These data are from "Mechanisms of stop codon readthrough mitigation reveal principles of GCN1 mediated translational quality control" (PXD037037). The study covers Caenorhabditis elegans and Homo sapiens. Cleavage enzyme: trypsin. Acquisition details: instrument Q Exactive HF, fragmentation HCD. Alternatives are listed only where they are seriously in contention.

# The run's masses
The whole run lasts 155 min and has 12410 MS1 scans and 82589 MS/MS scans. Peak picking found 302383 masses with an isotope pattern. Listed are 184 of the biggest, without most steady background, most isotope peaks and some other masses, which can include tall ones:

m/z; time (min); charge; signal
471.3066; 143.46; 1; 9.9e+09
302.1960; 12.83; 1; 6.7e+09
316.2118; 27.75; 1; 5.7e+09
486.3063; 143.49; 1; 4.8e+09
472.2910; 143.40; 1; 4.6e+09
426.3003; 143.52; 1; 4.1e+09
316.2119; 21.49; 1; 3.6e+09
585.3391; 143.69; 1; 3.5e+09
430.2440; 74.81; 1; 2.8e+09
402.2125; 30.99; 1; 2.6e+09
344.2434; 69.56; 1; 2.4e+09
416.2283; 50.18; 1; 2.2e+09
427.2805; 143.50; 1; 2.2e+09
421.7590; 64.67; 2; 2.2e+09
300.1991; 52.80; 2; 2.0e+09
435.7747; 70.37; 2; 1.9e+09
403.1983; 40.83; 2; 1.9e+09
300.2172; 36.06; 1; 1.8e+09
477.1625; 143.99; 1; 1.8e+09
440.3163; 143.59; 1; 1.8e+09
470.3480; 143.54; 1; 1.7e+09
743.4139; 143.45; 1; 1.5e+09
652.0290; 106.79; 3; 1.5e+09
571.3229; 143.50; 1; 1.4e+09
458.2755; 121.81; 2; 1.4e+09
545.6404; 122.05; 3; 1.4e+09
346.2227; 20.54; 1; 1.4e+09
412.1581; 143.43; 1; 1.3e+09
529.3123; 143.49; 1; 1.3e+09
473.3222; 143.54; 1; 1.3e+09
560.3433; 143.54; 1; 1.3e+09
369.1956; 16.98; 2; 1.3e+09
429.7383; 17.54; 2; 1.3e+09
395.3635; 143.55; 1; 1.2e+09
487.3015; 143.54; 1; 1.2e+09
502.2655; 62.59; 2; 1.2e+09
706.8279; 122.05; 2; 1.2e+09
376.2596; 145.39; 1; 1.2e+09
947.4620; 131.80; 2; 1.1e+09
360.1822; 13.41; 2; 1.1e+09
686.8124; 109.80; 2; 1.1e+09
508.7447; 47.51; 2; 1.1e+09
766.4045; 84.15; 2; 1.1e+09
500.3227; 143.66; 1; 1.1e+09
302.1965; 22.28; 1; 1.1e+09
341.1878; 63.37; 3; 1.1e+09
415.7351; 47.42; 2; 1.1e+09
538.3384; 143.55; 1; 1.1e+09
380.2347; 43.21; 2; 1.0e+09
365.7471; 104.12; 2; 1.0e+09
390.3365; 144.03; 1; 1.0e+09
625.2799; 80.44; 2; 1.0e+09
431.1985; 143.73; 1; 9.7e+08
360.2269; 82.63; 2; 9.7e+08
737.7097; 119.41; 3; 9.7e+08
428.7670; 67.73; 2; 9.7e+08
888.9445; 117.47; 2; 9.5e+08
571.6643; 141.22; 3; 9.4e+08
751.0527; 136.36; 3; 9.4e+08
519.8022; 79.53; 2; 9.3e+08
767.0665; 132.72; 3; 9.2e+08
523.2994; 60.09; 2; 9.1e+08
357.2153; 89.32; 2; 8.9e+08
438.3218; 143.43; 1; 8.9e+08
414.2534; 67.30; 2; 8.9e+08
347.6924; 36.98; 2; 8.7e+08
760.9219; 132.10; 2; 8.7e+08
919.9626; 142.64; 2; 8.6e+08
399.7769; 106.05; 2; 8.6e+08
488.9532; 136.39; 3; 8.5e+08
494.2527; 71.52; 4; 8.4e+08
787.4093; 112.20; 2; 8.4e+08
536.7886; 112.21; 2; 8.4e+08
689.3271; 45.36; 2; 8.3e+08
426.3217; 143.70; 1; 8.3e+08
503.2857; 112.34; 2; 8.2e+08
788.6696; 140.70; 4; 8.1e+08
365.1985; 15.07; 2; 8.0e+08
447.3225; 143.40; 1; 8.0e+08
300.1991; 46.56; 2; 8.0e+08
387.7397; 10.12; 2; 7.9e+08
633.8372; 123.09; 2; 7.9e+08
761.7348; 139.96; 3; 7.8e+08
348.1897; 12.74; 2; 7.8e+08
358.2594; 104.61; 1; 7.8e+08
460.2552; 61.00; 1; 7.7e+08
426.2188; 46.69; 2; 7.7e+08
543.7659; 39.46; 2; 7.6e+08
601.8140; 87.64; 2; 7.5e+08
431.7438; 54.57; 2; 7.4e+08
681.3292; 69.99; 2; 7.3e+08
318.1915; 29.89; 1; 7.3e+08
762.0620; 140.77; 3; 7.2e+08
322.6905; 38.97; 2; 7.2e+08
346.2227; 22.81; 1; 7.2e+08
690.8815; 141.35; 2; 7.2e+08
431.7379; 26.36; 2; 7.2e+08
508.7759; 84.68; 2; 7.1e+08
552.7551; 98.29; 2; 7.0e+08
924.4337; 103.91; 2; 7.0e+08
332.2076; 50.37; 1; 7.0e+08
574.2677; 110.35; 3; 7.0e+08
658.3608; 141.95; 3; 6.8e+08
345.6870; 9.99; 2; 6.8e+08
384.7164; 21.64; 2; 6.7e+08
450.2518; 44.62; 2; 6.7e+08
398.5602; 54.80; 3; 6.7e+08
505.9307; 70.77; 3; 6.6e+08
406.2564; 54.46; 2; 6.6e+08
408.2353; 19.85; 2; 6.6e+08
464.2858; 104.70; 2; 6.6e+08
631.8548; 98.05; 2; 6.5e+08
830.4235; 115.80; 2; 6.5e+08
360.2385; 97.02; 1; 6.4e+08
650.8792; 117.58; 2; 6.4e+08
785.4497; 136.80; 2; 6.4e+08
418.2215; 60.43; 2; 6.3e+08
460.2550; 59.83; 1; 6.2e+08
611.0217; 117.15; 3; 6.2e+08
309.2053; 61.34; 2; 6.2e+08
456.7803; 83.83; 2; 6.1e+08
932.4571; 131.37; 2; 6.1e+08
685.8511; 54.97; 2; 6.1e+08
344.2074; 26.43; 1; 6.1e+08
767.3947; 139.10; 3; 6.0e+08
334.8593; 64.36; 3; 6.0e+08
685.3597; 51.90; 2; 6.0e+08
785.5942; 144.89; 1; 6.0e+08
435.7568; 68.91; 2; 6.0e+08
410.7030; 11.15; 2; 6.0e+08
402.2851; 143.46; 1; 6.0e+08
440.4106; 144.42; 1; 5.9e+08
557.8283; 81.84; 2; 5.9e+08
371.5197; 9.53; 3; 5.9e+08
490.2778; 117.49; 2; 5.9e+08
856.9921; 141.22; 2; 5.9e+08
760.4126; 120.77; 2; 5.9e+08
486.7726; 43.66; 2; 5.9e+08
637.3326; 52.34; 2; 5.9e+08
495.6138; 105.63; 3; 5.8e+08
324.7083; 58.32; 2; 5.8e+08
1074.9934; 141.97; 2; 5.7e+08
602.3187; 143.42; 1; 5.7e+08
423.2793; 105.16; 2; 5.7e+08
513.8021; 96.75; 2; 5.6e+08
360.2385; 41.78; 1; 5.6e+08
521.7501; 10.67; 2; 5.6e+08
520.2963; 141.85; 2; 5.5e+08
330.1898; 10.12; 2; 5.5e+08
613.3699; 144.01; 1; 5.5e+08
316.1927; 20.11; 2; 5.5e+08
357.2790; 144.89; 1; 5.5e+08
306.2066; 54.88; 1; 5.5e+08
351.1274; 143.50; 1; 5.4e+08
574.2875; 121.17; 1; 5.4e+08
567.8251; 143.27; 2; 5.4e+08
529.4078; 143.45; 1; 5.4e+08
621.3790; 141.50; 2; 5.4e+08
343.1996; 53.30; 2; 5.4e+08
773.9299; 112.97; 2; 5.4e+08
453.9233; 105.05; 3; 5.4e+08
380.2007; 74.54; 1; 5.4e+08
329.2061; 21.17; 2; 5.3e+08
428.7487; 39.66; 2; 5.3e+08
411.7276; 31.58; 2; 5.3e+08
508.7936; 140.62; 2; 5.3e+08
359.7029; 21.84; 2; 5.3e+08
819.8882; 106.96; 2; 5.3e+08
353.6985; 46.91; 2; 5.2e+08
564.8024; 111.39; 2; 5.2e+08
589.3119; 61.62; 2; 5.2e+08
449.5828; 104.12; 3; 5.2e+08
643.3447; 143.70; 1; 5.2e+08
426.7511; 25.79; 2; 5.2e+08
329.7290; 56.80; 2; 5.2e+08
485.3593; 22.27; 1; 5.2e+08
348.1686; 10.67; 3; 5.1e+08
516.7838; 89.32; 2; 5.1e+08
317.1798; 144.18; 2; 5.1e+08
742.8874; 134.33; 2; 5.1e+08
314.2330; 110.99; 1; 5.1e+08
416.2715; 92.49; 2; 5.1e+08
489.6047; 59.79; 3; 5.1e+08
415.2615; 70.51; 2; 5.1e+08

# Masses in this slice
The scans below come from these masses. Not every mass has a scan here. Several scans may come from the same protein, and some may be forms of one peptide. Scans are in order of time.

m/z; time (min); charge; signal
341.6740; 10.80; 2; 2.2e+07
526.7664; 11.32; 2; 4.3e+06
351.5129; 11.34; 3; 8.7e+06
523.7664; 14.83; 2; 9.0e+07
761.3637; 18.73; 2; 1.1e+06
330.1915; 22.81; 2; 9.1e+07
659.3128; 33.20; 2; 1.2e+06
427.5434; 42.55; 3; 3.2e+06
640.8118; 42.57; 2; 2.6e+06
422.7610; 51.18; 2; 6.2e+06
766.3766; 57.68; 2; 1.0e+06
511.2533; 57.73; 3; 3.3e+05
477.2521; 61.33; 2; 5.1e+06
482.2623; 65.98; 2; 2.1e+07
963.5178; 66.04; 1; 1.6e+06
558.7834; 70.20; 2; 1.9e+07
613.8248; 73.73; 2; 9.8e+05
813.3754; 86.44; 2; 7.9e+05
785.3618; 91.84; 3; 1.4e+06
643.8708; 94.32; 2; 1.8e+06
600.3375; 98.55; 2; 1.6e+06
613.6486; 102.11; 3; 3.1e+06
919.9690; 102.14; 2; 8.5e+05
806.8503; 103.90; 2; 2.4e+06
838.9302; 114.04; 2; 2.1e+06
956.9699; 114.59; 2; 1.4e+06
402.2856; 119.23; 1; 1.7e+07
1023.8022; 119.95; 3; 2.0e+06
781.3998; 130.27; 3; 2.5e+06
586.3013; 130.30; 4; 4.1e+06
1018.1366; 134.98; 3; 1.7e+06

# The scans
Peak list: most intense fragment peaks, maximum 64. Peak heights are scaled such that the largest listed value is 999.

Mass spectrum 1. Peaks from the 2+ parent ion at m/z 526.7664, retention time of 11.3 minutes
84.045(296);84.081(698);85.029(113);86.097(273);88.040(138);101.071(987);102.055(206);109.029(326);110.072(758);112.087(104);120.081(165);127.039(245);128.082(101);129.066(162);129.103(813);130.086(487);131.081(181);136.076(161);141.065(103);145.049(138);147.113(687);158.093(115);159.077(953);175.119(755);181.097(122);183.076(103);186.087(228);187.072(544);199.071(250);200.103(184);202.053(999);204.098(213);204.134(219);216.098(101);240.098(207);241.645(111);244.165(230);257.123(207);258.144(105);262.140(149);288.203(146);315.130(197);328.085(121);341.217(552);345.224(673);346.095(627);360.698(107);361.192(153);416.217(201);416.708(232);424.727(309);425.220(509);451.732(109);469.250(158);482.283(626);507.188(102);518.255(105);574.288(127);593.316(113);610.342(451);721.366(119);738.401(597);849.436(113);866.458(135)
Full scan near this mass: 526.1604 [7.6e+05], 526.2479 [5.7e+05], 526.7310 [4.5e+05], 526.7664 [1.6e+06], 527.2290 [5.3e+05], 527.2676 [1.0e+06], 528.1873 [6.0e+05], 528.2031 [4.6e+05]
Likeliest peptide: DAQQQHGLR (confidence 99%)
Annotated peaks: 84.045 [Q-NH3 immonium] | 86.097 [L/I immonium] | 88.040 [a1] | 101.071 [Q immonium] | 110.072 [H immonium] | 112.087 [R-NH3 immonium] | 158.093 [y1-NH3] | 159.077 [a2] | 175.119 [y1] | 187.072 [b2] | 241.645 [y4²⁺] | 288.203 [y2] | 315.130 [b3] | 345.224 [y3] | 361.192 [y6-NH3²⁺] | 425.220 [y7-NH3²⁺] | 469.250 [y8²⁺] | 482.283 [y4] | 518.255 [precursor-NH3²⁺] | 593.316 [y5-NH3] | 610.342 [y5] | 738.401 [y6] | 849.436 [y7-NH3] | 866.458 [y7]

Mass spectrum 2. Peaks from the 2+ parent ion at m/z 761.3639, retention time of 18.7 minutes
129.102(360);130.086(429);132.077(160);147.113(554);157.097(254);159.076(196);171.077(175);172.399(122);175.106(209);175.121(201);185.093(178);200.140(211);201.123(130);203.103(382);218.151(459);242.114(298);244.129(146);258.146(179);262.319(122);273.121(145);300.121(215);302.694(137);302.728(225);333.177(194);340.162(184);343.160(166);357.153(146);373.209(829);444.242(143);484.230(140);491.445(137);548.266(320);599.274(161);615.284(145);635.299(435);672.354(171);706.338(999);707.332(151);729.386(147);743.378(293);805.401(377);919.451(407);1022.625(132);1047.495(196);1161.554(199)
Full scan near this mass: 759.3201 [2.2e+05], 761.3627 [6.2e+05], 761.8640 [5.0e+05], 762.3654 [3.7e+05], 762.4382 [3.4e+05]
Likeliest peptide: TTGTNQNVASTNDAK (confidence 99%)
Annotated peaks: 129.102 [y1-H2O] | 130.086 [y1-NH3] | 147.113 [y1] | 159.076 [internal-TG] | 175.106 [a2] | 185.093 [b2-H2O] | 200.140 [y2-H2O] | 201.123 [y2-NH3] | 203.103 [b2] | 218.151 [y2] | 242.114 [b3-H2O] | 258.146 [internal-VAS] | 273.121 [internal-GTN] | 333.177 [y3] | 343.160 [b4-H2O] | 357.153 [internal-NQN] | 548.266 [y5] | 635.299 [y6] | 706.338 [y7] | 805.401 [y8] | 919.451 [y9] | 1047.495 [y10] | 1161.554 [y11]

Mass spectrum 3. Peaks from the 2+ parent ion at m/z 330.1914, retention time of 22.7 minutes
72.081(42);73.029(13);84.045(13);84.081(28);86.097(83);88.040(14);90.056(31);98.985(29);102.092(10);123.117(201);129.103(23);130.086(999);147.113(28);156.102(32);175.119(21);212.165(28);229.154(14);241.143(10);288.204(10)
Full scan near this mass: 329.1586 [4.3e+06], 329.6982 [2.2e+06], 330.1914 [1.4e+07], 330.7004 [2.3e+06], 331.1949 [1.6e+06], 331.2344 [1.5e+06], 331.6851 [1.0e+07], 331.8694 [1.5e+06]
Likeliest peptide: no confident match

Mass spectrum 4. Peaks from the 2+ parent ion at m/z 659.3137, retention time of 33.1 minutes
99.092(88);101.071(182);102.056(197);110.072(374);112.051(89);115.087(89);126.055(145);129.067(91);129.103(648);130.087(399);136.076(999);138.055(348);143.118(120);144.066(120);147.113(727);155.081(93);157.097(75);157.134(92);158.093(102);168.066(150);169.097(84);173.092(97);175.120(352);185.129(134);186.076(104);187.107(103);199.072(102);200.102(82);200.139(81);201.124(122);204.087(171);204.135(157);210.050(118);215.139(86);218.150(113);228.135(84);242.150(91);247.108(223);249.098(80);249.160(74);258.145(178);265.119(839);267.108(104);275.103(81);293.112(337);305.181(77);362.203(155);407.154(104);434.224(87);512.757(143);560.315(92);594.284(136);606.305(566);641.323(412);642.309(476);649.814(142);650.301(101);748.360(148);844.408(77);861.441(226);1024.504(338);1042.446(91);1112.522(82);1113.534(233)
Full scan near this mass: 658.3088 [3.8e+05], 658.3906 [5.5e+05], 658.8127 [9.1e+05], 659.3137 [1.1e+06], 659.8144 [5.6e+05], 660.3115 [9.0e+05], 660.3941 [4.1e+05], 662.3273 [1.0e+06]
Likeliest peptide: EYYIDRDSQK via the M+1 peak (confidence 99%)
Annotated peaks: 101.071 [Q immonium] | 102.056 [a1] | 129.103 [y1-H2O] | 130.087 [y1-NH3] | 136.076 [Y immonium] | 147.113 [y1] | 258.145 [y2-NH3] | 265.119 [a2] | 275.103 [b2-H2O] | 293.112 [b2] | 362.203 [y3] | 512.757 [y8²⁺] | 594.284 [y9²⁺] | 650.301 [precursor-NH3²⁺] | 748.360 [y6] | 844.408 [y7-NH3] | 861.441 [y7] | 1024.504 [y8] | 1042.446 [b8]

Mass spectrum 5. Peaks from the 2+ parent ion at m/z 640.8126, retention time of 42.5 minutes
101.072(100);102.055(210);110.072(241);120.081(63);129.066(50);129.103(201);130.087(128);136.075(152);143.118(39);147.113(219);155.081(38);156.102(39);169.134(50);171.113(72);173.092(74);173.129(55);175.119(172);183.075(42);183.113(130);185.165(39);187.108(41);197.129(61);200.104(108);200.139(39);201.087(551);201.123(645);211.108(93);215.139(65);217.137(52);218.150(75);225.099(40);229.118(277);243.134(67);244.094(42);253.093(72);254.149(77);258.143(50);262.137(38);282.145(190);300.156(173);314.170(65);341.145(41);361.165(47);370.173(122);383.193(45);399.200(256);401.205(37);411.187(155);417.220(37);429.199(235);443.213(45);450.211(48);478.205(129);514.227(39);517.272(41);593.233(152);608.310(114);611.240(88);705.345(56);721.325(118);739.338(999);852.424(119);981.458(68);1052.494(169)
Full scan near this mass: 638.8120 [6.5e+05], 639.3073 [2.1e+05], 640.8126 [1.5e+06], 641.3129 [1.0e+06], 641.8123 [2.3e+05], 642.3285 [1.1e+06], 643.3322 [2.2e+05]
Likeliest peptide: EVAEIPGADHDK (confidence 99%)
Annotated peaks: 101.072 [internal-GA-CO] | 102.055 [a1] | 110.072 [H immonium] | 129.066 [internal-GA] | 129.103 [y1-H2O] | 130.087 [y1-NH3] | 143.118 [internal-VA-CO] | 147.113 [y1] | 155.081 [internal-PG] | 171.113 [internal-VA] | 173.092 [internal-AE-CO] | 183.075 [internal-AE-H2O] | 201.087 [internal-AE] | 201.123 [a2] | 211.108 [b2-H2O] | 215.139 [internal-EI-CO] | 225.099 [internal-DH-CO] | 229.118 [b2] | 243.134 [internal-EI] | 244.094 [internal-GAD] | 253.093 [internal-DH] | 262.137 [y2] | 282.145 [b3-H2O] | 300.156 [b3] | 314.170 [internal-AEI] | 341.145 [internal-PGAD] | 361.165 [y7-H2O²⁺] | 370.173 [y7²⁺] | 399.200 [y3] | 401.205 [a4] | 411.187 [b4-H2O] | 429.199 [b4] | 478.205 [internal-PGADH] | 514.227 [y4] | 593.233 [internal-PGADHD] | 721.325 [y7-H2O] | 739.338 [y7] | 852.424 [y8] | 981.458 [y9] | 1052.494 [y10]

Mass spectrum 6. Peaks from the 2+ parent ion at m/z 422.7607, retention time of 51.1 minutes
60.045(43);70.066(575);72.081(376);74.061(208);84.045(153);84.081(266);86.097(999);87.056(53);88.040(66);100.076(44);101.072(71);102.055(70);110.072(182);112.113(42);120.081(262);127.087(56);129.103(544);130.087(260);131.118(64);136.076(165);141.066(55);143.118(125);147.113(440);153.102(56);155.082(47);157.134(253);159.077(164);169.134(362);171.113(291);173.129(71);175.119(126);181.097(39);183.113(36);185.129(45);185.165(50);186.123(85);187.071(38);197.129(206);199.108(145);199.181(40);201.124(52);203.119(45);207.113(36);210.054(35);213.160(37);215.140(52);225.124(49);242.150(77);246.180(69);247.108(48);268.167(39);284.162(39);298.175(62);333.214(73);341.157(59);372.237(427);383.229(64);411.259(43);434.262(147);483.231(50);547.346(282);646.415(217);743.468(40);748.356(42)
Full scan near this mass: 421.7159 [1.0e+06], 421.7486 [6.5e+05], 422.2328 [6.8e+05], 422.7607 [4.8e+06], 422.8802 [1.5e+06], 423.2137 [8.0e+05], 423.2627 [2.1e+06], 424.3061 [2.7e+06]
Likeliest peptide: TPIVTK[Carboxymethyl]K (confidence 70%) or TPVITK[Carboxymethyl]K (confidence 5%)
Two adjacent residues could be the other way round.
Annotated peaks, taking the likeliest candidate: 70.066 [P immonium] | 72.081 [V immonium] | 74.061 [a1] | 84.081 [K-NH3 immonium] | 86.097 [L/I immonium] | 129.103 [y1-H2O] | 130.087 [y1-NH3] | 147.113 [y1] | 171.113 [a2] | 173.129 [internal-VT-CO] | 181.097 [b2-H2O] | 183.113 [internal-VT-H2O] | 185.165 [internal-IV-CO] | 199.108 [b2] | 201.124 [internal-VT] | 213.160 [internal-IV] | 333.214 [y2] | 372.237 [y6²⁺] | 411.259 [b4] | 434.262 [y3] | 646.415 [y5] | 743.468 [y6]

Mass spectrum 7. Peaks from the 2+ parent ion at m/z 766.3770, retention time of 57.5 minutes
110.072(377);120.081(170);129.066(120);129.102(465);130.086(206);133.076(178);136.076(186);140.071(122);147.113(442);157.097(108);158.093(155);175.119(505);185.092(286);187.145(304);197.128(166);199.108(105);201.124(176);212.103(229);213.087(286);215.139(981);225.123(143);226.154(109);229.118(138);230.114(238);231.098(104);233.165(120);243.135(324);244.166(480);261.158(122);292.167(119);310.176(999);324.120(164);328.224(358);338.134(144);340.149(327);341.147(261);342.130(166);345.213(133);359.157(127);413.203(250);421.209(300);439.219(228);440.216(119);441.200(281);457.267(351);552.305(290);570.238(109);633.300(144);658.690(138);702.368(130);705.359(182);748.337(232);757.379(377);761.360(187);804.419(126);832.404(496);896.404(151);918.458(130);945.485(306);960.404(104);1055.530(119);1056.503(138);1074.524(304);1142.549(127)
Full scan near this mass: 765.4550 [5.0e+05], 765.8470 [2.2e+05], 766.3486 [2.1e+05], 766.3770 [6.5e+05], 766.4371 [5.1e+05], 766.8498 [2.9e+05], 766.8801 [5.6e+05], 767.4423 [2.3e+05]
Likeliest peptide: QTEVELAQC[Carbamidomethyl]QTPK (confidence 99%)
Annotated peaks: 129.102 [y1-H2O] | 130.086 [y1-NH3] | 147.113 [y1] | 212.103 [b2-H2O] | 213.087 [b2-NH3] | 226.154 [y2-H2O] | 230.114 [b2] | 244.166 [y2] | 341.147 [b3-H2O] | 342.130 [b3-NH3] | 345.213 [y3] | 359.157 [b3] | 440.216 [b4-H2O] | 441.200 [b4-NH3] | 570.238 [b5-NH3] | 633.300 [y5] | 757.379 [precursor-H2O²⁺] | 761.360 [y6] | 832.404 [y7] | 945.485 [y8] | 1056.503 [y9-H2O] | 1074.524 [y9]

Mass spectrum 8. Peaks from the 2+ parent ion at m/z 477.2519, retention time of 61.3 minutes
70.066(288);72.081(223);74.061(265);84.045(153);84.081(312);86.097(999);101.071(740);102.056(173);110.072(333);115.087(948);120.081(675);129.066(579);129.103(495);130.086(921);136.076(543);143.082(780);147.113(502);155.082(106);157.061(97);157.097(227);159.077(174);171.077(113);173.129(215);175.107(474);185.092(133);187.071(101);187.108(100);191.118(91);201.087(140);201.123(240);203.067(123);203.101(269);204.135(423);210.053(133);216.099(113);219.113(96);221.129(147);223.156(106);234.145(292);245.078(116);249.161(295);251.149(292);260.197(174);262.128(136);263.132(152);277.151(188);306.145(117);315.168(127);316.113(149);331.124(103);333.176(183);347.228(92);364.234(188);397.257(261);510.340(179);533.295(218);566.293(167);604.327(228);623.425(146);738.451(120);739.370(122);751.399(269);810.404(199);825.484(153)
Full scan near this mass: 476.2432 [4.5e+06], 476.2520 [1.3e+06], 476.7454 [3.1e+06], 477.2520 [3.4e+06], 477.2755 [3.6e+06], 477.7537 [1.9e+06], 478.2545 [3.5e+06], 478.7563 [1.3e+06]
Likeliest peptide: TTFASLEGK (confidence 99%)
Annotated peaks: 74.061 [a1] | 84.045 [E-H2O immonium] | 84.081 [K-NH3 immonium] | 86.097 [L/I immonium] | 102.056 [E immonium] | 120.081 [F immonium] | 129.103 [y1-H2O] | 130.086 [y1-NH3] | 147.113 [y1] | 175.107 [a2] | 185.092 [b2-H2O] | 187.108 [y2-NH3] | 203.101 [b2] | 204.135 [y2] | 306.145 [internal-FAS] | 315.168 [y3-H2O] | 333.176 [y3] | 533.295 [y5] | 604.327 [y6] | 751.399 [y7]

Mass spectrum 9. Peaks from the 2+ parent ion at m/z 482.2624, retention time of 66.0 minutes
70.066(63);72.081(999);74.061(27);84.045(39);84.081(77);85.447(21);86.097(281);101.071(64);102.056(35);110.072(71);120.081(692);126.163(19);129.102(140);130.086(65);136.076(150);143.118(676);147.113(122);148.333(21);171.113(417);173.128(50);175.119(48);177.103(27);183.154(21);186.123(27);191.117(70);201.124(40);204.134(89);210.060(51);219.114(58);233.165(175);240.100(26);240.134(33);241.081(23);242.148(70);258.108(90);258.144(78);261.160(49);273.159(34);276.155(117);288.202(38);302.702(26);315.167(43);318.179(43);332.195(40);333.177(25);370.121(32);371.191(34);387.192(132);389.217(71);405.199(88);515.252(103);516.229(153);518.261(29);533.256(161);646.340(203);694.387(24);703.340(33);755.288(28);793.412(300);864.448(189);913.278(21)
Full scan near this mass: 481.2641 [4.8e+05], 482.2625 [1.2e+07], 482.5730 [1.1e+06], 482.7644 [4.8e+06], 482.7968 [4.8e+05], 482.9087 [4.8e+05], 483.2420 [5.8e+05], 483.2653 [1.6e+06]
Likeliest peptide: VAFLQEEK (confidence 99%)
Annotated peaks: 72.081 [V immonium] | 84.045 [E-H2O immonium] | 84.081 [K-NH3 immonium] | 86.097 [L/I immonium] | 101.071 [Q immonium] | 102.056 [E immonium] | 120.081 [F immonium] | 129.102 [y1-H2O] | 130.086 [y1-NH3] | 143.118 [a2] | 147.113 [y1] | 171.113 [b2] | 191.117 [internal-AF-CO] | 219.114 [internal-AF] | 233.165 [internal-FL-CO] | 240.100 [internal-QE-H2O] | 242.148 [internal-LQ] | 258.108 [internal-QE] | 258.144 [y2-H2O] | 261.160 [internal-FL] | 276.155 [y2] | 318.179 [b3] | 332.195 [internal-AFL] | 371.191 [internal-LQE] | 387.192 [y3-H2O] | 389.217 [internal-FLQ] | 405.199 [y3] | 515.252 [y4-H2O] | 516.229 [y4-NH3] | 518.261 [internal-FLQE] | 533.256 [y4] | 646.340 [y5] | 793.412 [y6] | 864.448 [y7]

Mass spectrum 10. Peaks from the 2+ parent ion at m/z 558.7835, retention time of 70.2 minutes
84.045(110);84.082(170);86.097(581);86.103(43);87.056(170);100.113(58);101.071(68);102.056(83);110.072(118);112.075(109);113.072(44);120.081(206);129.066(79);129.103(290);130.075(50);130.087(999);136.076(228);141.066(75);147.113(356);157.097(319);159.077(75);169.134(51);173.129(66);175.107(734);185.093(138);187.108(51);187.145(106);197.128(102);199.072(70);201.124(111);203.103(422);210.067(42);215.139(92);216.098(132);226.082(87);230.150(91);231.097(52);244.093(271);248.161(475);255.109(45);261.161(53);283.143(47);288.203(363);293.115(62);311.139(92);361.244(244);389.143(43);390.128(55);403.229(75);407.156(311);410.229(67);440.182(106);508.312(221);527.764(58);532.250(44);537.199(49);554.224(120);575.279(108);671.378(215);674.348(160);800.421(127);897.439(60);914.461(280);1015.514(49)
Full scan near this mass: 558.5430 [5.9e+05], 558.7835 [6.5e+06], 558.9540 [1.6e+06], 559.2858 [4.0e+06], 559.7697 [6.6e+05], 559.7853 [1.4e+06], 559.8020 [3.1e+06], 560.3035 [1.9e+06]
Likeliest peptide: TTNEYFLTK (confidence 99%)
Annotated peaks: 84.045 [E-H2O immonium] | 84.082 [K-NH3 immonium] | 86.097 [L/I immonium] | 87.056 [N immonium] | 102.056 [E immonium] | 120.081 [F immonium] | 129.103 [y1-H2O] | 130.087 [y1-NH3] | 136.076 [Y immonium] | 147.113 [y1] | 175.107 [a2] | 185.093 [b2-H2O] | 187.145 [internal-LT-CO] | 197.128 [internal-LT-H2O] | 203.103 [b2] | 215.139 [internal-LT] | 216.098 [internal-TN] | 226.082 [internal-NE-H2O] | 230.150 [y2-H2O] | 244.093 [internal-NE] | 248.161 [y2] | 261.161 [internal-FL] | 283.143 [internal-YF-CO] | 293.115 [internal-EY] | 311.139 [internal-YF] | 361.244 [y3] | 389.143 [internal-NEY-H2O] | 407.156 [internal-NEY] | 440.182 [internal-EYF] | 508.312 [y4] | 554.224 [internal-NEYF] | 671.378 [y5] | 800.421 [y6] | 897.439 [y7-NH3] | 914.461 [y7] | 1015.514 [y8]

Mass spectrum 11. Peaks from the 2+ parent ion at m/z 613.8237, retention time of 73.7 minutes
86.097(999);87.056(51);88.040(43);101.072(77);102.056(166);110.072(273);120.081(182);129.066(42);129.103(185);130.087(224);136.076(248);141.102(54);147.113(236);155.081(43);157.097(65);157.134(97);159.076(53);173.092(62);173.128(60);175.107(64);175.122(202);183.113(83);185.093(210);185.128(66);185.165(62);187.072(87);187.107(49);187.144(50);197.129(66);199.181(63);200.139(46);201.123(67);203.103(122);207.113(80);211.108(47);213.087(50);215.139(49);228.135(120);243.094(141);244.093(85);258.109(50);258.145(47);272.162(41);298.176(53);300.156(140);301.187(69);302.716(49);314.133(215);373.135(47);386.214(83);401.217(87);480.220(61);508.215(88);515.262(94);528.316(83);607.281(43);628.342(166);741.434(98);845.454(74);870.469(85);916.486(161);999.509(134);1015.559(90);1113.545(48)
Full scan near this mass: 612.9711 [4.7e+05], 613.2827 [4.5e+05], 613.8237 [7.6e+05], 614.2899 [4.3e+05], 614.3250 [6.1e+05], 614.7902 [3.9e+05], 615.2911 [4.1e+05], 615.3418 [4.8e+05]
Likeliest peptide: INEEIINPER (confidence 99%)
Annotated peaks: 86.097 [L/I immonium] | 87.056 [N immonium] | 102.056 [E immonium] | 175.122 [y1] | 200.139 [a2] | 211.108 [b2-NH3] | 228.135 [b2] | 373.135 [internal-NEE] | 401.217 [y3] | 515.262 [y4] | 628.342 [y5] | 741.434 [y6] | 870.469 [y7] | 999.509 [y8] | 1113.545 [y9]

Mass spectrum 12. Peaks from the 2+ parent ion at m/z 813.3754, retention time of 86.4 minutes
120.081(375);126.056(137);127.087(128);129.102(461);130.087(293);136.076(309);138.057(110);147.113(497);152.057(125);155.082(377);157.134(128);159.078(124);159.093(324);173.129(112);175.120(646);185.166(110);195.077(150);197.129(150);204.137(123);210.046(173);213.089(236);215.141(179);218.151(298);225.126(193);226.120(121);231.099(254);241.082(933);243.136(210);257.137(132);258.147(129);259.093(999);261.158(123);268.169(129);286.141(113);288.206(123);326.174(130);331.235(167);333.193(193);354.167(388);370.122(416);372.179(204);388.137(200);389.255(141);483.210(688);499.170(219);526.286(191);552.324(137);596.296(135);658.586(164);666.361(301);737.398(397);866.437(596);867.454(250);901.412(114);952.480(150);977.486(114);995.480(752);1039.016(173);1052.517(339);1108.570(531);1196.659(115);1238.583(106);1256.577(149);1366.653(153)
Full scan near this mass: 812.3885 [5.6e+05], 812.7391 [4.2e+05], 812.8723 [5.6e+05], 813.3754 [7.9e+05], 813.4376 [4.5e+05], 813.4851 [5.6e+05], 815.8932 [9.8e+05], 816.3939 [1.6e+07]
Likeliest peptide: EEEELEEANYTLR via the M+1 peak (confidence 99%)
Annotated peaks: 136.076 [Y immonium] | 175.120 [y1] | 197.129 [internal-TL-H2O] | 215.141 [internal-TL] | 225.126 [internal-EL-H2O] | 231.099 [a2] | 241.082 [b2-H2O] | 243.136 [internal-EL] | 259.093 [b2] | 288.206 [y2] | 354.167 [internal-EEL-H2O] | 370.122 [b3-H2O] | 372.179 [internal-EEL] | 388.137 [b3] | 389.255 [y3] | 499.170 [b4-H2O] | 552.324 [y4] | 666.361 [y5] | 737.398 [y6] | 866.437 [y7] | 977.486 [y8-H2O] | 995.480 [y8] | 1108.570 [y9] | 1366.653 [y11]

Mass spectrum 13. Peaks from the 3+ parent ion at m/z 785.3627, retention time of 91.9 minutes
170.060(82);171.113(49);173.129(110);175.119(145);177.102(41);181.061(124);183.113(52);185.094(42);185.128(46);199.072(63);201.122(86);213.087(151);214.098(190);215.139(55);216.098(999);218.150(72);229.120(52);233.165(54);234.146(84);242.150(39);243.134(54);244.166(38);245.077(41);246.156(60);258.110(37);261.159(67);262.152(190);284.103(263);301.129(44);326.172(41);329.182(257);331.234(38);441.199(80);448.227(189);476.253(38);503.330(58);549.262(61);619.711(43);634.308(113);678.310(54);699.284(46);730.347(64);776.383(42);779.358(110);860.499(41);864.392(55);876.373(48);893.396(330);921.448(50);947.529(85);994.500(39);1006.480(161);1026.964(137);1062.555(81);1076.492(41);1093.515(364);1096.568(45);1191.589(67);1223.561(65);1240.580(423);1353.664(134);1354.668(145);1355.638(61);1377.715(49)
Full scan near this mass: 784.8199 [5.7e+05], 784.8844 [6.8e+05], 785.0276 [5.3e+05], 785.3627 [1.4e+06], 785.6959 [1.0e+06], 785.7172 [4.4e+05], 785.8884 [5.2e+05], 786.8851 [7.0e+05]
Likeliest peptide: WNPDIDEEYEDSSGNVVTRK via the M+1 peak (confidence 90%)
Annotated peaks: 284.103 [b2-NH3] | 301.129 [b2] | 503.330 [y4] | 779.358 [precursor-NH3³⁺] | 860.499 [y8] | 864.392 [y15²⁺] | 947.529 [y9] | 1026.964 [y18²⁺] | 1062.555 [y10] | 1191.589 [y11] | 1354.668 [y12]

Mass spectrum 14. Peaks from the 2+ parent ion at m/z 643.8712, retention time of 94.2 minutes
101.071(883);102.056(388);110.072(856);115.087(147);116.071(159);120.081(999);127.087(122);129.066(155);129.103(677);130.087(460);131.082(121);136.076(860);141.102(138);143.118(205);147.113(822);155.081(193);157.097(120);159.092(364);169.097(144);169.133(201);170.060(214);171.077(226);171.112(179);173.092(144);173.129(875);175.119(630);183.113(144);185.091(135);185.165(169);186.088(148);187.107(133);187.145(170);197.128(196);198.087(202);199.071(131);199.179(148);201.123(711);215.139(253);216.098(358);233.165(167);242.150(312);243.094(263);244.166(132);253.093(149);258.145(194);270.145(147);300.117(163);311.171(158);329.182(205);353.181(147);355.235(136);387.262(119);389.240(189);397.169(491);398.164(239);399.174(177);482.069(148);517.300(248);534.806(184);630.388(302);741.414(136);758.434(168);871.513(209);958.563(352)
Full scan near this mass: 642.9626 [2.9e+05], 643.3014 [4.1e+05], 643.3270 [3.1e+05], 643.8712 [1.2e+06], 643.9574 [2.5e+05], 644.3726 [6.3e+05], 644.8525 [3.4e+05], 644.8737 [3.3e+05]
Likeliest peptide: LSQSLQIQLEK (confidence 99%)
Annotated peaks: 101.071 [Q immonium] | 102.056 [E immonium] | 129.103 [y1-H2O] | 130.087 [y1-NH3] | 147.113 [y1] | 173.129 [a2] | 183.113 [b2-H2O] | 201.123 [b2] | 258.145 [y2-H2O] | 311.171 [b3-H2O] | 329.182 [b3] | 355.235 [internal-LQI] | 389.240 [y3] | 517.300 [y4] | 534.806 [y9-H2O²⁺] | 630.388 [y5] | 741.414 [y6-NH3] | 758.434 [y6] | 871.513 [y7] | 958.563 [y8]

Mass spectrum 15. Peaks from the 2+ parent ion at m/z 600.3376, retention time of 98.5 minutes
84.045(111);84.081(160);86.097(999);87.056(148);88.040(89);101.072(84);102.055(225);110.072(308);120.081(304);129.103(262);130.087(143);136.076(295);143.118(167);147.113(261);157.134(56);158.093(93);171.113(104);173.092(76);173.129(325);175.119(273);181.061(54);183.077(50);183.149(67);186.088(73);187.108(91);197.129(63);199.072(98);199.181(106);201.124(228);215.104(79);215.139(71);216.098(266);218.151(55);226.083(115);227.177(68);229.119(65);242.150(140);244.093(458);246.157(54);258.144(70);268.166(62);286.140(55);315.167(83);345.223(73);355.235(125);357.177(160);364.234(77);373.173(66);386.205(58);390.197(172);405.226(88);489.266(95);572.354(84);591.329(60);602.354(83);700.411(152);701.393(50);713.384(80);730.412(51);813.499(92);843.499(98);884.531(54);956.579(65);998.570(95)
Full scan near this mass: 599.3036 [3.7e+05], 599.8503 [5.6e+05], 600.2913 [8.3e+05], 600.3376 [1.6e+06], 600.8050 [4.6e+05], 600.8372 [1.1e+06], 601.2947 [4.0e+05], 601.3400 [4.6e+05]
Likeliest peptide: NEIIQLVNEK (confidence 99%)
Annotated peaks: 84.045 [E-H2O immonium] | 84.081 [K-NH3 immonium] | 86.097 [L/I immonium] | 87.056 [a1] | 101.072 [Q immonium] | 102.055 [E immonium] | 129.103 [y1-H2O] | 130.087 [y1-NH3] | 147.113 [y1] | 216.098 [a2] | 226.083 [b2-H2O] | 244.093 [b2] | 258.144 [y2-H2O] | 355.235 [internal-IIQ] | 357.177 [b3] | 373.173 [y3-NH3] | 390.197 [y3] | 489.266 [y4] | 591.329 [precursor-H2O²⁺] | 602.354 [y5] | 713.384 [y6-NH3] | 730.412 [y6] | 843.499 [y7] | 956.579 [y8]
Probably mixed in: SLNALQQVVAR [z=2] - 175.119 [y1] | 201.124 [b2] | 246.157 [y2] | 315.167 [b3] | 345.223 [y3] | 386.205 [b4] | 572.354 [y5] | 700.411 [y6] | 813.499 [y7] | 884.531 [y8] | 998.570 [y9]

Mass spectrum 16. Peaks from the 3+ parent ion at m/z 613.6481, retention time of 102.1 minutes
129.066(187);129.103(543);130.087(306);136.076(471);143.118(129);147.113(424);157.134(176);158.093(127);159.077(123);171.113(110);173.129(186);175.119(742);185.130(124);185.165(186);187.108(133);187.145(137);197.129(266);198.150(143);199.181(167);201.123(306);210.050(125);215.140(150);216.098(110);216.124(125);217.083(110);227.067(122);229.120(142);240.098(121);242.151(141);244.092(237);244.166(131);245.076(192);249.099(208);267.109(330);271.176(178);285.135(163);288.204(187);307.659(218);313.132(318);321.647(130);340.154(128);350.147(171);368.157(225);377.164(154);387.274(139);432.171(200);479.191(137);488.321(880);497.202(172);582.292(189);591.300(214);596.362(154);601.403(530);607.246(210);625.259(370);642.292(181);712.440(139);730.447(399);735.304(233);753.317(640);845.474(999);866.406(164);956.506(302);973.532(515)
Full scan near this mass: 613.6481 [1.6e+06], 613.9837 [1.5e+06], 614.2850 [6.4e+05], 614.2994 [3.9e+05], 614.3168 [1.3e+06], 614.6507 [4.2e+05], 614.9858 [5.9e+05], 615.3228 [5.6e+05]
Likeliest peptide: EHTEQQLQDEITVLR (confidence 99%)
Annotated peaks: 158.093 [y1-NH3] | 173.129 [internal-TV-CO] | 175.119 [y1] | 187.145 [internal-IT-CO] | 197.129 [internal-IT-H2O] | 201.123 [internal-TV] | 215.140 [internal-IT] | 216.098 [internal-QD-CO] | 217.083 [internal-DE-CO] | 227.067 [internal-DE-H2O] | 240.098 [b4-H2O²⁺] | 242.151 [internal-QL] | 244.092 [internal-QD] | 245.076 [internal-DE] | 267.109 [b2] | 271.176 [y2-NH3] | 288.204 [y2] | 313.132 [b5²⁺] | 350.147 [b3-H2O] | 368.157 [b3] | 377.164 [b6²⁺] | 387.274 [y3] | 479.191 [b4-H2O] | 488.321 [y4] | 497.202 [b4] | 601.403 [y5] | 607.246 [b5-H2O] | 625.259 [b5] | 712.440 [y6-H2O] | 730.447 [y6] | 735.304 [b6-H2O] | 753.317 [b6] | 845.474 [y7] | 866.406 [b7] | 956.506 [y8-NH3] | 973.532 [y8]

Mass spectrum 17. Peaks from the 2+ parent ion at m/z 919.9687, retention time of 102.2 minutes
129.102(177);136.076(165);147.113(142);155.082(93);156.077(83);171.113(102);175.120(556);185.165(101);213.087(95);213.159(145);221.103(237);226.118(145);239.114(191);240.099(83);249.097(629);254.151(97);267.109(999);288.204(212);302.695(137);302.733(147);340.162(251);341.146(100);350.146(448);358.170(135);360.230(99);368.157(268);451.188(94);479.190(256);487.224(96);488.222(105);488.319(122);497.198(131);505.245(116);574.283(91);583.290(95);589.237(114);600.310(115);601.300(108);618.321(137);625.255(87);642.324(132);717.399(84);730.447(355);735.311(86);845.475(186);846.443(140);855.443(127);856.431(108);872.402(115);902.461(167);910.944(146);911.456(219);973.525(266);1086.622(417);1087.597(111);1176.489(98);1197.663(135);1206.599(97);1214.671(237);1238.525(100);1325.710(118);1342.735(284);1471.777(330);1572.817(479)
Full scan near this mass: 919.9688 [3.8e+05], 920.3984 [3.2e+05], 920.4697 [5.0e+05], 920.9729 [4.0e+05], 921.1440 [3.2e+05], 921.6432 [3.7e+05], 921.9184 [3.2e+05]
The same neutral mass as scan 16, at another charge and at about the same time. The peaks in common include that scan's b4, b5, y1, y2, y4, y6, y7 and y8.
Likeliest peptide: EHTEQQLQDEITVLR (confidence 99%)
Annotated peaks: 175.120 [y1] | 185.165 [internal-VL-CO] | 213.159 [internal-VL] | 239.114 [a2] | 249.097 [b2-H2O] | 267.109 [b2] | 288.204 [y2] | 340.162 [a3] | 350.146 [b3-H2O] | 368.157 [b3] | 479.190 [b4-H2O] | 488.319 [y4] | 497.198 [b4] | 625.255 [b5] | 730.447 [y6] | 735.311 [b6-H2O] | 845.475 [y7] | 846.443 [y14-H2O²⁺] | 855.443 [y14²⁺] | 911.456 [precursor-NH3²⁺] | 973.525 [y8] | 1086.622 [y9] | 1197.663 [y10-NH3] | 1214.671 [y10] | 1238.525 [b10] | 1325.710 [y11-NH3] | 1342.735 [y11] | 1471.777 [y12] | 1572.817 [y13]

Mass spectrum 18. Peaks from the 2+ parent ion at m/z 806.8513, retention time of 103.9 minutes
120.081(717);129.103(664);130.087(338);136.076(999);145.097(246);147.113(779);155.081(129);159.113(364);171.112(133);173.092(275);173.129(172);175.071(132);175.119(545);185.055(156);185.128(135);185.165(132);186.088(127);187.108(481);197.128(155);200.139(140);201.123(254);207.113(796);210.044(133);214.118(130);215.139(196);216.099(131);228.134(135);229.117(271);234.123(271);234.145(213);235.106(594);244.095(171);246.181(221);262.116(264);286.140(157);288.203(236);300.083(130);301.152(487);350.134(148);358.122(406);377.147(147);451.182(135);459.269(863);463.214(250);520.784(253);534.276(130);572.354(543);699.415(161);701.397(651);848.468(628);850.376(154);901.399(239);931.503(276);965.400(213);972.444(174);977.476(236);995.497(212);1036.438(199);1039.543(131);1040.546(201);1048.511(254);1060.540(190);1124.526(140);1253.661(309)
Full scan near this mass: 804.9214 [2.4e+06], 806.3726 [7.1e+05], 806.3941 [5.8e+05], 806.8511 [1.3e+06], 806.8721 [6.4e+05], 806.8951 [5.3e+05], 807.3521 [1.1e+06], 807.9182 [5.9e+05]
Likeliest peptide: DSDGNEM[Oxidation]FEIGNLR (confidence 99%)
Annotated peaks: 120.081 [F immonium] | 175.071 [a2] | 175.119 [y1] | 185.055 [b2-H2O] | 288.203 [y2] | 300.083 [b3-H2O] | 459.269 [y4] | 572.354 [y5] | 701.397 [y6] | 848.468 [y7] | 931.503 [y8-CH4SO] | 977.476 [y8-H2O] | 995.497 [y8] | 1060.540 [y9-CH4SO] | 1124.526 [y9]

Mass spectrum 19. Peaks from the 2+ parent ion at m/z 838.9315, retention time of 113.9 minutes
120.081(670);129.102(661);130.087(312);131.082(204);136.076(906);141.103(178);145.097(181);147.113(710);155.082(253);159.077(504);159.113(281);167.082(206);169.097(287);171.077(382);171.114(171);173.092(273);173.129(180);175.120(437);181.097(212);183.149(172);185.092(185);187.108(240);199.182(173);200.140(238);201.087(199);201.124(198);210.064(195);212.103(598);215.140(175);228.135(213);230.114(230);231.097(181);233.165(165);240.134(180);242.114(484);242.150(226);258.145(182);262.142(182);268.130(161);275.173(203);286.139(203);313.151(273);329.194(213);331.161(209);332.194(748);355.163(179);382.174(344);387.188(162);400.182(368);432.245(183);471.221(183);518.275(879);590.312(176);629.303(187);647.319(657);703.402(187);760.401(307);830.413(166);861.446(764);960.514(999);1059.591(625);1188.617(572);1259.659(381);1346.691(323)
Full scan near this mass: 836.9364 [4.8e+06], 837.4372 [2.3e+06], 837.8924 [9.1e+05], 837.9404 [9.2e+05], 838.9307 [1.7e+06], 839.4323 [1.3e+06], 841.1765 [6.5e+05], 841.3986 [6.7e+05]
Likeliest peptide: ASATSAEVVTIEWGGAK (confidence 99%)
Annotated peaks: 129.102 [y1-H2O] | 130.087 [y1-NH3] | 131.082 [a2] | 145.097 [internal-AT-CO] | 147.113 [y1] | 155.082 [internal-AT-H2O] | 159.077 [b2] | 173.092 [internal-AT] | 200.140 [y2-H2O] | 201.087 [internal-AE] | 201.124 [y2-NH3] | 212.103 [b3-H2O] | 215.140 [internal-TI] | 230.114 [b3] | 258.145 [y3-NH3] | 275.173 [y3] | 313.151 [b4-H2O] | 331.161 [b4] | 332.194 [y4] | 387.188 [internal-SAEV] | 400.182 [b5-H2O] | 471.221 [b6-H2O] | 518.275 [y5] | 629.303 [y6-H2O] | 647.319 [y6] | 760.401 [y7] | 830.413 [precursor-NH3²⁺] | 861.446 [y8] | 960.514 [y9] | 1059.591 [y10] | 1188.617 [y11] | 1259.659 [y12] | 1346.691 [y13]

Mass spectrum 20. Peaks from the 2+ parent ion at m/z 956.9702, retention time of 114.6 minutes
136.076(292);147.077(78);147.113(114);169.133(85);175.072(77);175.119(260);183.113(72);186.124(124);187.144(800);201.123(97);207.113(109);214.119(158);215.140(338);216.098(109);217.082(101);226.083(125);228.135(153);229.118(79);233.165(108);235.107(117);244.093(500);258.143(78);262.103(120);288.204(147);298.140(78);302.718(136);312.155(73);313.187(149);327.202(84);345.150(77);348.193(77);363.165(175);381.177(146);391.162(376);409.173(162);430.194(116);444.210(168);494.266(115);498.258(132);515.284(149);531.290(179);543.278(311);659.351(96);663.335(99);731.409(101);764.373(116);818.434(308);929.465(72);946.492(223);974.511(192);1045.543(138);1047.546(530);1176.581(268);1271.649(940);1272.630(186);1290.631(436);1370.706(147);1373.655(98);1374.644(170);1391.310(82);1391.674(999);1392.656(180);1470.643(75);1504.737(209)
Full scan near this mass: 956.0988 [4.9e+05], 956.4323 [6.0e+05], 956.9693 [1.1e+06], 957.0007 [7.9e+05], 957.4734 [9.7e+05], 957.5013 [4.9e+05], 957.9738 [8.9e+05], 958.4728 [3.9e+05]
Likeliest peptide: SSSFITNETQSSLNELR (confidence 99%)
Annotated peaks: 147.077 [a2] | 175.072 [b2] | 175.119 [y1] | 183.113 [internal-SL-H2O] | 187.144 [internal-IT-CO] | 201.123 [internal-SL] | 207.113 [internal-SF-CO] | 215.140 [internal-IT] | 216.098 [internal-TN] | 228.135 [internal-LN] | 235.107 [internal-SF] | 244.093 [b3-H2O] | 262.103 [b3] | 288.204 [y2] | 348.193 [internal-SFI] | 381.177 [a4] | 391.162 [b4-H2O] | 409.173 [b4] | 531.290 [y4] | 731.409 [y6] | 818.434 [y7] | 929.465 [y8-NH3] | 946.492 [y8] | 1047.546 [y9] | 1176.581 [y10] | 1272.630 [y11-H2O] | 1290.631 [y11] | 1373.655 [y12-H2O] | 1374.644 [y12-NH3] | 1391.674 [y12] | 1504.737 [y13]
Probably mixed in: TDINVVPEAPITSTNVDK [z=2] - 147.113 [y1] | 217.082 [b2] | 444.210 [b4] | 543.278 [b5] | 663.335 [y6] | 974.511 [y9] | 1271.649 [y12]

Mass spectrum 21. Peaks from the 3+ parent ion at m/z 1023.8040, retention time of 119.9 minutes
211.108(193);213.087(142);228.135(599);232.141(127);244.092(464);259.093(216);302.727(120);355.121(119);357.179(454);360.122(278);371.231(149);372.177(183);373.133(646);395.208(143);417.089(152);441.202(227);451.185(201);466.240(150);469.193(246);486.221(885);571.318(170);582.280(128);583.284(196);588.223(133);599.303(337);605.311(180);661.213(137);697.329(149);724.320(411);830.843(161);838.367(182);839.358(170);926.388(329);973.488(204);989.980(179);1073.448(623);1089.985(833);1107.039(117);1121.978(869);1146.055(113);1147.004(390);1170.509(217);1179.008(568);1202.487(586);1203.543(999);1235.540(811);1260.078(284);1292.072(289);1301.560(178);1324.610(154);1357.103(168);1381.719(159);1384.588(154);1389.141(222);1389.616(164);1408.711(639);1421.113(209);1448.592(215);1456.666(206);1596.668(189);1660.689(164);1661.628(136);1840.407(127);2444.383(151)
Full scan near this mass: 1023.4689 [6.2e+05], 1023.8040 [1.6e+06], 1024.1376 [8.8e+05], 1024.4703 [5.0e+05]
Likeliest peptide: INEEIINPERAEPDM[Oxidation]VEFSDEEAYGR via the M+1 peak (confidence 95%)
Annotated peaks: 211.108 [b2-NH3] | 213.087 [internal-PD] | 228.135 [b2] | 232.141 [y2] | 244.092 [internal-NE] | 259.093 [internal-EE] | 357.179 [b3] | 360.122 [internal-PDM[Oxidation]] | 372.177 [internal-EEI] | 373.133 [internal-NEE] | 395.208 [y3] | 466.240 [y4] | 469.193 [b4-NH3] | 486.221 [b4] | 582.280 [b5-NH3] | 583.284 [internal-PERAE] | 599.303 [b5] | 724.320 [y6] | 830.843 [y14²⁺] | 839.358 [y7] | 926.388 [y8] | 1073.448 [y9] | 1089.985 [y19-CH4SO²⁺] | 1121.978 [y19²⁺] | 1147.004 [y20-CH4SO²⁺] | 1170.509 [y20-NH3²⁺] | 1179.008 [y20²⁺] | 1202.487 [y10] | 1203.543 [y21-CH4SO²⁺] | 1235.540 [y21²⁺] | 1260.078 [y22-CH4SO²⁺] | 1292.072 [y22²⁺] | 1301.560 [y11] | 1408.711 [b12] | 1421.113 [y24²⁺] | 1448.592 [y12] | 1660.689 [y14]

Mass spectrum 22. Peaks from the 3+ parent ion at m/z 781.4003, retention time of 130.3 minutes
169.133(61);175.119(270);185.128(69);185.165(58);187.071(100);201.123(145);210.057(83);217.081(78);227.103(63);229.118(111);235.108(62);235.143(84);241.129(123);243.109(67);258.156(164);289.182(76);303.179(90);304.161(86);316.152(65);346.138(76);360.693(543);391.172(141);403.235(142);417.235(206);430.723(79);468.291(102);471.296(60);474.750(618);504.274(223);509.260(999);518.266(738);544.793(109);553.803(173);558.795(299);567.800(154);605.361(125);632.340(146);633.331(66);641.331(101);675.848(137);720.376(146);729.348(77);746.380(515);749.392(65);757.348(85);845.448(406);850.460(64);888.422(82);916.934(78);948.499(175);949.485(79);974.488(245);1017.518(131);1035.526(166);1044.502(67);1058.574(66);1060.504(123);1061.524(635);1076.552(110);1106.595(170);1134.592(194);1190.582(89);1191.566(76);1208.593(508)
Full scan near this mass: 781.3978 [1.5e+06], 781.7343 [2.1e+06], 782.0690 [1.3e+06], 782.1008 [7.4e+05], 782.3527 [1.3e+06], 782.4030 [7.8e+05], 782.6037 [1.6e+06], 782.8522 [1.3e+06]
Likeliest peptide: TRPLHDLDSVFSEVNQTVER (confidence 99%)
Annotated peaks: 175.119 [y1] | 201.123 [internal-TV] | 217.081 [internal-SE] | 229.118 [internal-DL] | 235.108 [internal-FS] | 241.129 [b2-NH3] | 243.109 [internal-NQ] | 258.156 [b2] | 303.179 [b5²⁺] | 304.161 [y2] | 316.152 [internal-LDS] | 360.693 [b6²⁺] | 403.235 [y3] | 417.235 [b7²⁺] | 468.291 [b4] | 474.750 [b8²⁺] | 504.274 [y4] | 509.260 [b9-H2O²⁺] | 518.266 [b9²⁺] | 558.795 [b10-H2O²⁺] | 567.800 [b10²⁺] | 605.361 [b5] | 632.340 [y5] | 641.331 [b11²⁺] | 675.848 [b12-H2O²⁺] | 720.376 [b6] | 729.348 [y6-NH3] | 746.380 [y6] | 845.448 [y7] | 948.499 [b8] | 974.488 [y8] | 1017.518 [b9-H2O] | 1035.526 [b9] | 1044.502 [y9-NH3] | 1061.524 [y9] | 1106.595 [a10] | 1134.592 [b10] | 1190.582 [y10-H2O] | 1191.566 [y10-NH3] | 1208.593 [y10]

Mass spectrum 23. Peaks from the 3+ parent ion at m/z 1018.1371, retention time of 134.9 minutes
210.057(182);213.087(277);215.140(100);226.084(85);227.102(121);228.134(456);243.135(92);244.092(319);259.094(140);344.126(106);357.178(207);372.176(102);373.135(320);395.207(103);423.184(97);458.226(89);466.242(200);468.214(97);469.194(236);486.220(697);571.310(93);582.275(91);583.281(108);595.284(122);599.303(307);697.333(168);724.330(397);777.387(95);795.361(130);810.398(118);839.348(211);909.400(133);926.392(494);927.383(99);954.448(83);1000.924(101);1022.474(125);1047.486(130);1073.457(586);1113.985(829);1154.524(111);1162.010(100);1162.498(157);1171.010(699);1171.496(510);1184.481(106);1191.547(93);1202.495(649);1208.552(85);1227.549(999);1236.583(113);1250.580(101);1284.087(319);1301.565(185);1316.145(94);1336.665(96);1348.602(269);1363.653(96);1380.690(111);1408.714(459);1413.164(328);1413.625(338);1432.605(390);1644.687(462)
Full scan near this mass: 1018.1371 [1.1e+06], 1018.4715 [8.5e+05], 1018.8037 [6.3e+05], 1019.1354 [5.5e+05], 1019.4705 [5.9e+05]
Likeliest peptide: INEEIINPERAEPDMVEFSDEEAYGR (confidence 99%)
Annotated peaks: 213.087 [internal-PD] | 215.140 [internal-EI-CO] | 226.084 [internal-NE-H2O] | 227.102 [internal-PE] | 228.134 [b2] | 243.135 [internal-EI] | 244.092 [internal-NE] | 259.094 [internal-EE] | 344.126 [internal-PDM] | 357.178 [b3] | 372.176 [internal-EEI] | 373.135 [internal-NEE] | 395.207 [y3] | 458.226 [a4] | 466.242 [y4] | 468.214 [b4-H2O] | 469.194 [b4-NH3] | 486.220 [b4] | 571.310 [a5] | 582.275 [b5-NH3] | 583.281 [internal-PERAE] | 595.284 [y5] | 599.303 [b5] | 724.330 [y6] | 839.348 [y7] | 926.392 [y8] | 1073.457 [y9] | 1113.985 [y19²⁺] | 1162.010 [y20-H2O²⁺] | 1162.498 [y20-NH3²⁺] | 1171.010 [y20²⁺] | 1184.481 [y10-H2O] | 1202.495 [y10] | 1227.549 [y21²⁺] | 1284.087 [y22²⁺] | 1301.565 [y11] | 1348.602 [y23²⁺] | 1408.714 [b12] | 1432.605 [y12] | 1644.687 [y14]

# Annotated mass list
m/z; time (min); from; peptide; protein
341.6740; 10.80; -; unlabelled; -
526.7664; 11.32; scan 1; DAQQQHGLR; srpa-68
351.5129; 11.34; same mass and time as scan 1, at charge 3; DAQQQHGLR; srpa-68
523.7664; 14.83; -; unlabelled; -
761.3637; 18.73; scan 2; TTGTNQNVASTNDAK; met-2
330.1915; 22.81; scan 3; unlabelled; -
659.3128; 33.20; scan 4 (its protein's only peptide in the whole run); EYYIDRDSQK via the M+1 peak; T13F2.2 (rests on one peptide)
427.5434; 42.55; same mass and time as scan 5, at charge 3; EVAEIPGADHDK; srpa-68
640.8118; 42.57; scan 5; EVAEIPGADHDK; srpa-68
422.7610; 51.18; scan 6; TPIVTK[Carboxymethyl]K (uncertain); knl-2, if the peptide is right
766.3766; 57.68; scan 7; QTEVELAQC[Carbamidomethyl]QTPK; srpa-68
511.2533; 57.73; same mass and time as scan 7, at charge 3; QTEVELAQC[Carbamidomethyl]QTPK; srpa-68
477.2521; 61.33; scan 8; TTFASLEGK; ATP-dependent RNA helicase (O61815)
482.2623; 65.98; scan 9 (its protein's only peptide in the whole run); VAFLQEEK; tag-123 (rests on one peptide)
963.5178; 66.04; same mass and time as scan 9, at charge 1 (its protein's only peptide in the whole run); VAFLQEEK; tag-123 (rests on one peptide)
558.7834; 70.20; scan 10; TTNEYFLTK; pbo-1
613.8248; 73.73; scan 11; INEEIINPER; prp-9
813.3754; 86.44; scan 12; EEEELEEANYTLR via the M+1 peak; knl-2
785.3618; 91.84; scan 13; WNPDIDEEYEDSSGNVVTRK via the M+1 peak; prp-9
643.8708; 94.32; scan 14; LSQSLQIQLEK; rabn-5
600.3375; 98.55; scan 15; NEIIQLVNEK; met-2
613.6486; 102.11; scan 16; EHTEQQLQDEITVLR; rabn-5
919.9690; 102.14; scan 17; EHTEQQLQDEITVLR; rabn-5
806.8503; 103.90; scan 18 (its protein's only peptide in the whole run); DSDGNEM[Oxidation]FEIGNLR; T13F2.2 (rests on one peptide)
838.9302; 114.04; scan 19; ASATSAEVVTIEWGGAK; srpa-68
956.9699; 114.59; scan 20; SSSFITNETQSSLNELR; srpa-68
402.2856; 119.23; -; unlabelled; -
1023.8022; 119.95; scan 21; INEEIINPERAEPDM[Oxidation]VEFSDEEAYGR via the M+1 peak; prp-9
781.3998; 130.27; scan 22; TRPLHDLDSVFSEVNQTVER; prp-9
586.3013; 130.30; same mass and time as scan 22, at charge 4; TRPLHDLDSVFSEVNQTVER; prp-9
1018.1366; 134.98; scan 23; INEEIINPERAEPDMVEFSDEEAYGR; prp-9

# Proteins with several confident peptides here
- Scans 1, 5, 7, 19 and 20: 5 peptides of Signal recognition particle subunit SRP68 (srpa-68, Q20822). These scans cover residues 28-36, 259-275, 292-304, 391-402 and 459-475 of its 622 residues.
- Scans 2 and 15: 2 peptides of Histone-lysine N-methyltransferase met-2 (met-2, P34544). These scans cover residues 378-387 and 766-780 of its 1304 residues.
- Scans 4 and 18: 2 peptides of Putative RNA polymerase II transcriptional coactivator (T13F2.2, Q94045). These scans cover residues 56-69 and 86-95 of its 124 residues.
- Scans 11, 13, 21, 22 and 23: 4 peptides of Matrin-type domain-containing protein (prp-9, Q22469). These scans cover residues 113-138, 202-221 and 470-489 of its 500 residues.
- Scans 14, 16 and 17: 2 peptides of FYVE-type domain-containing protein (rabn-5, Q19088). These scans cover residues 200-214 and 321-331 of its 414 residues.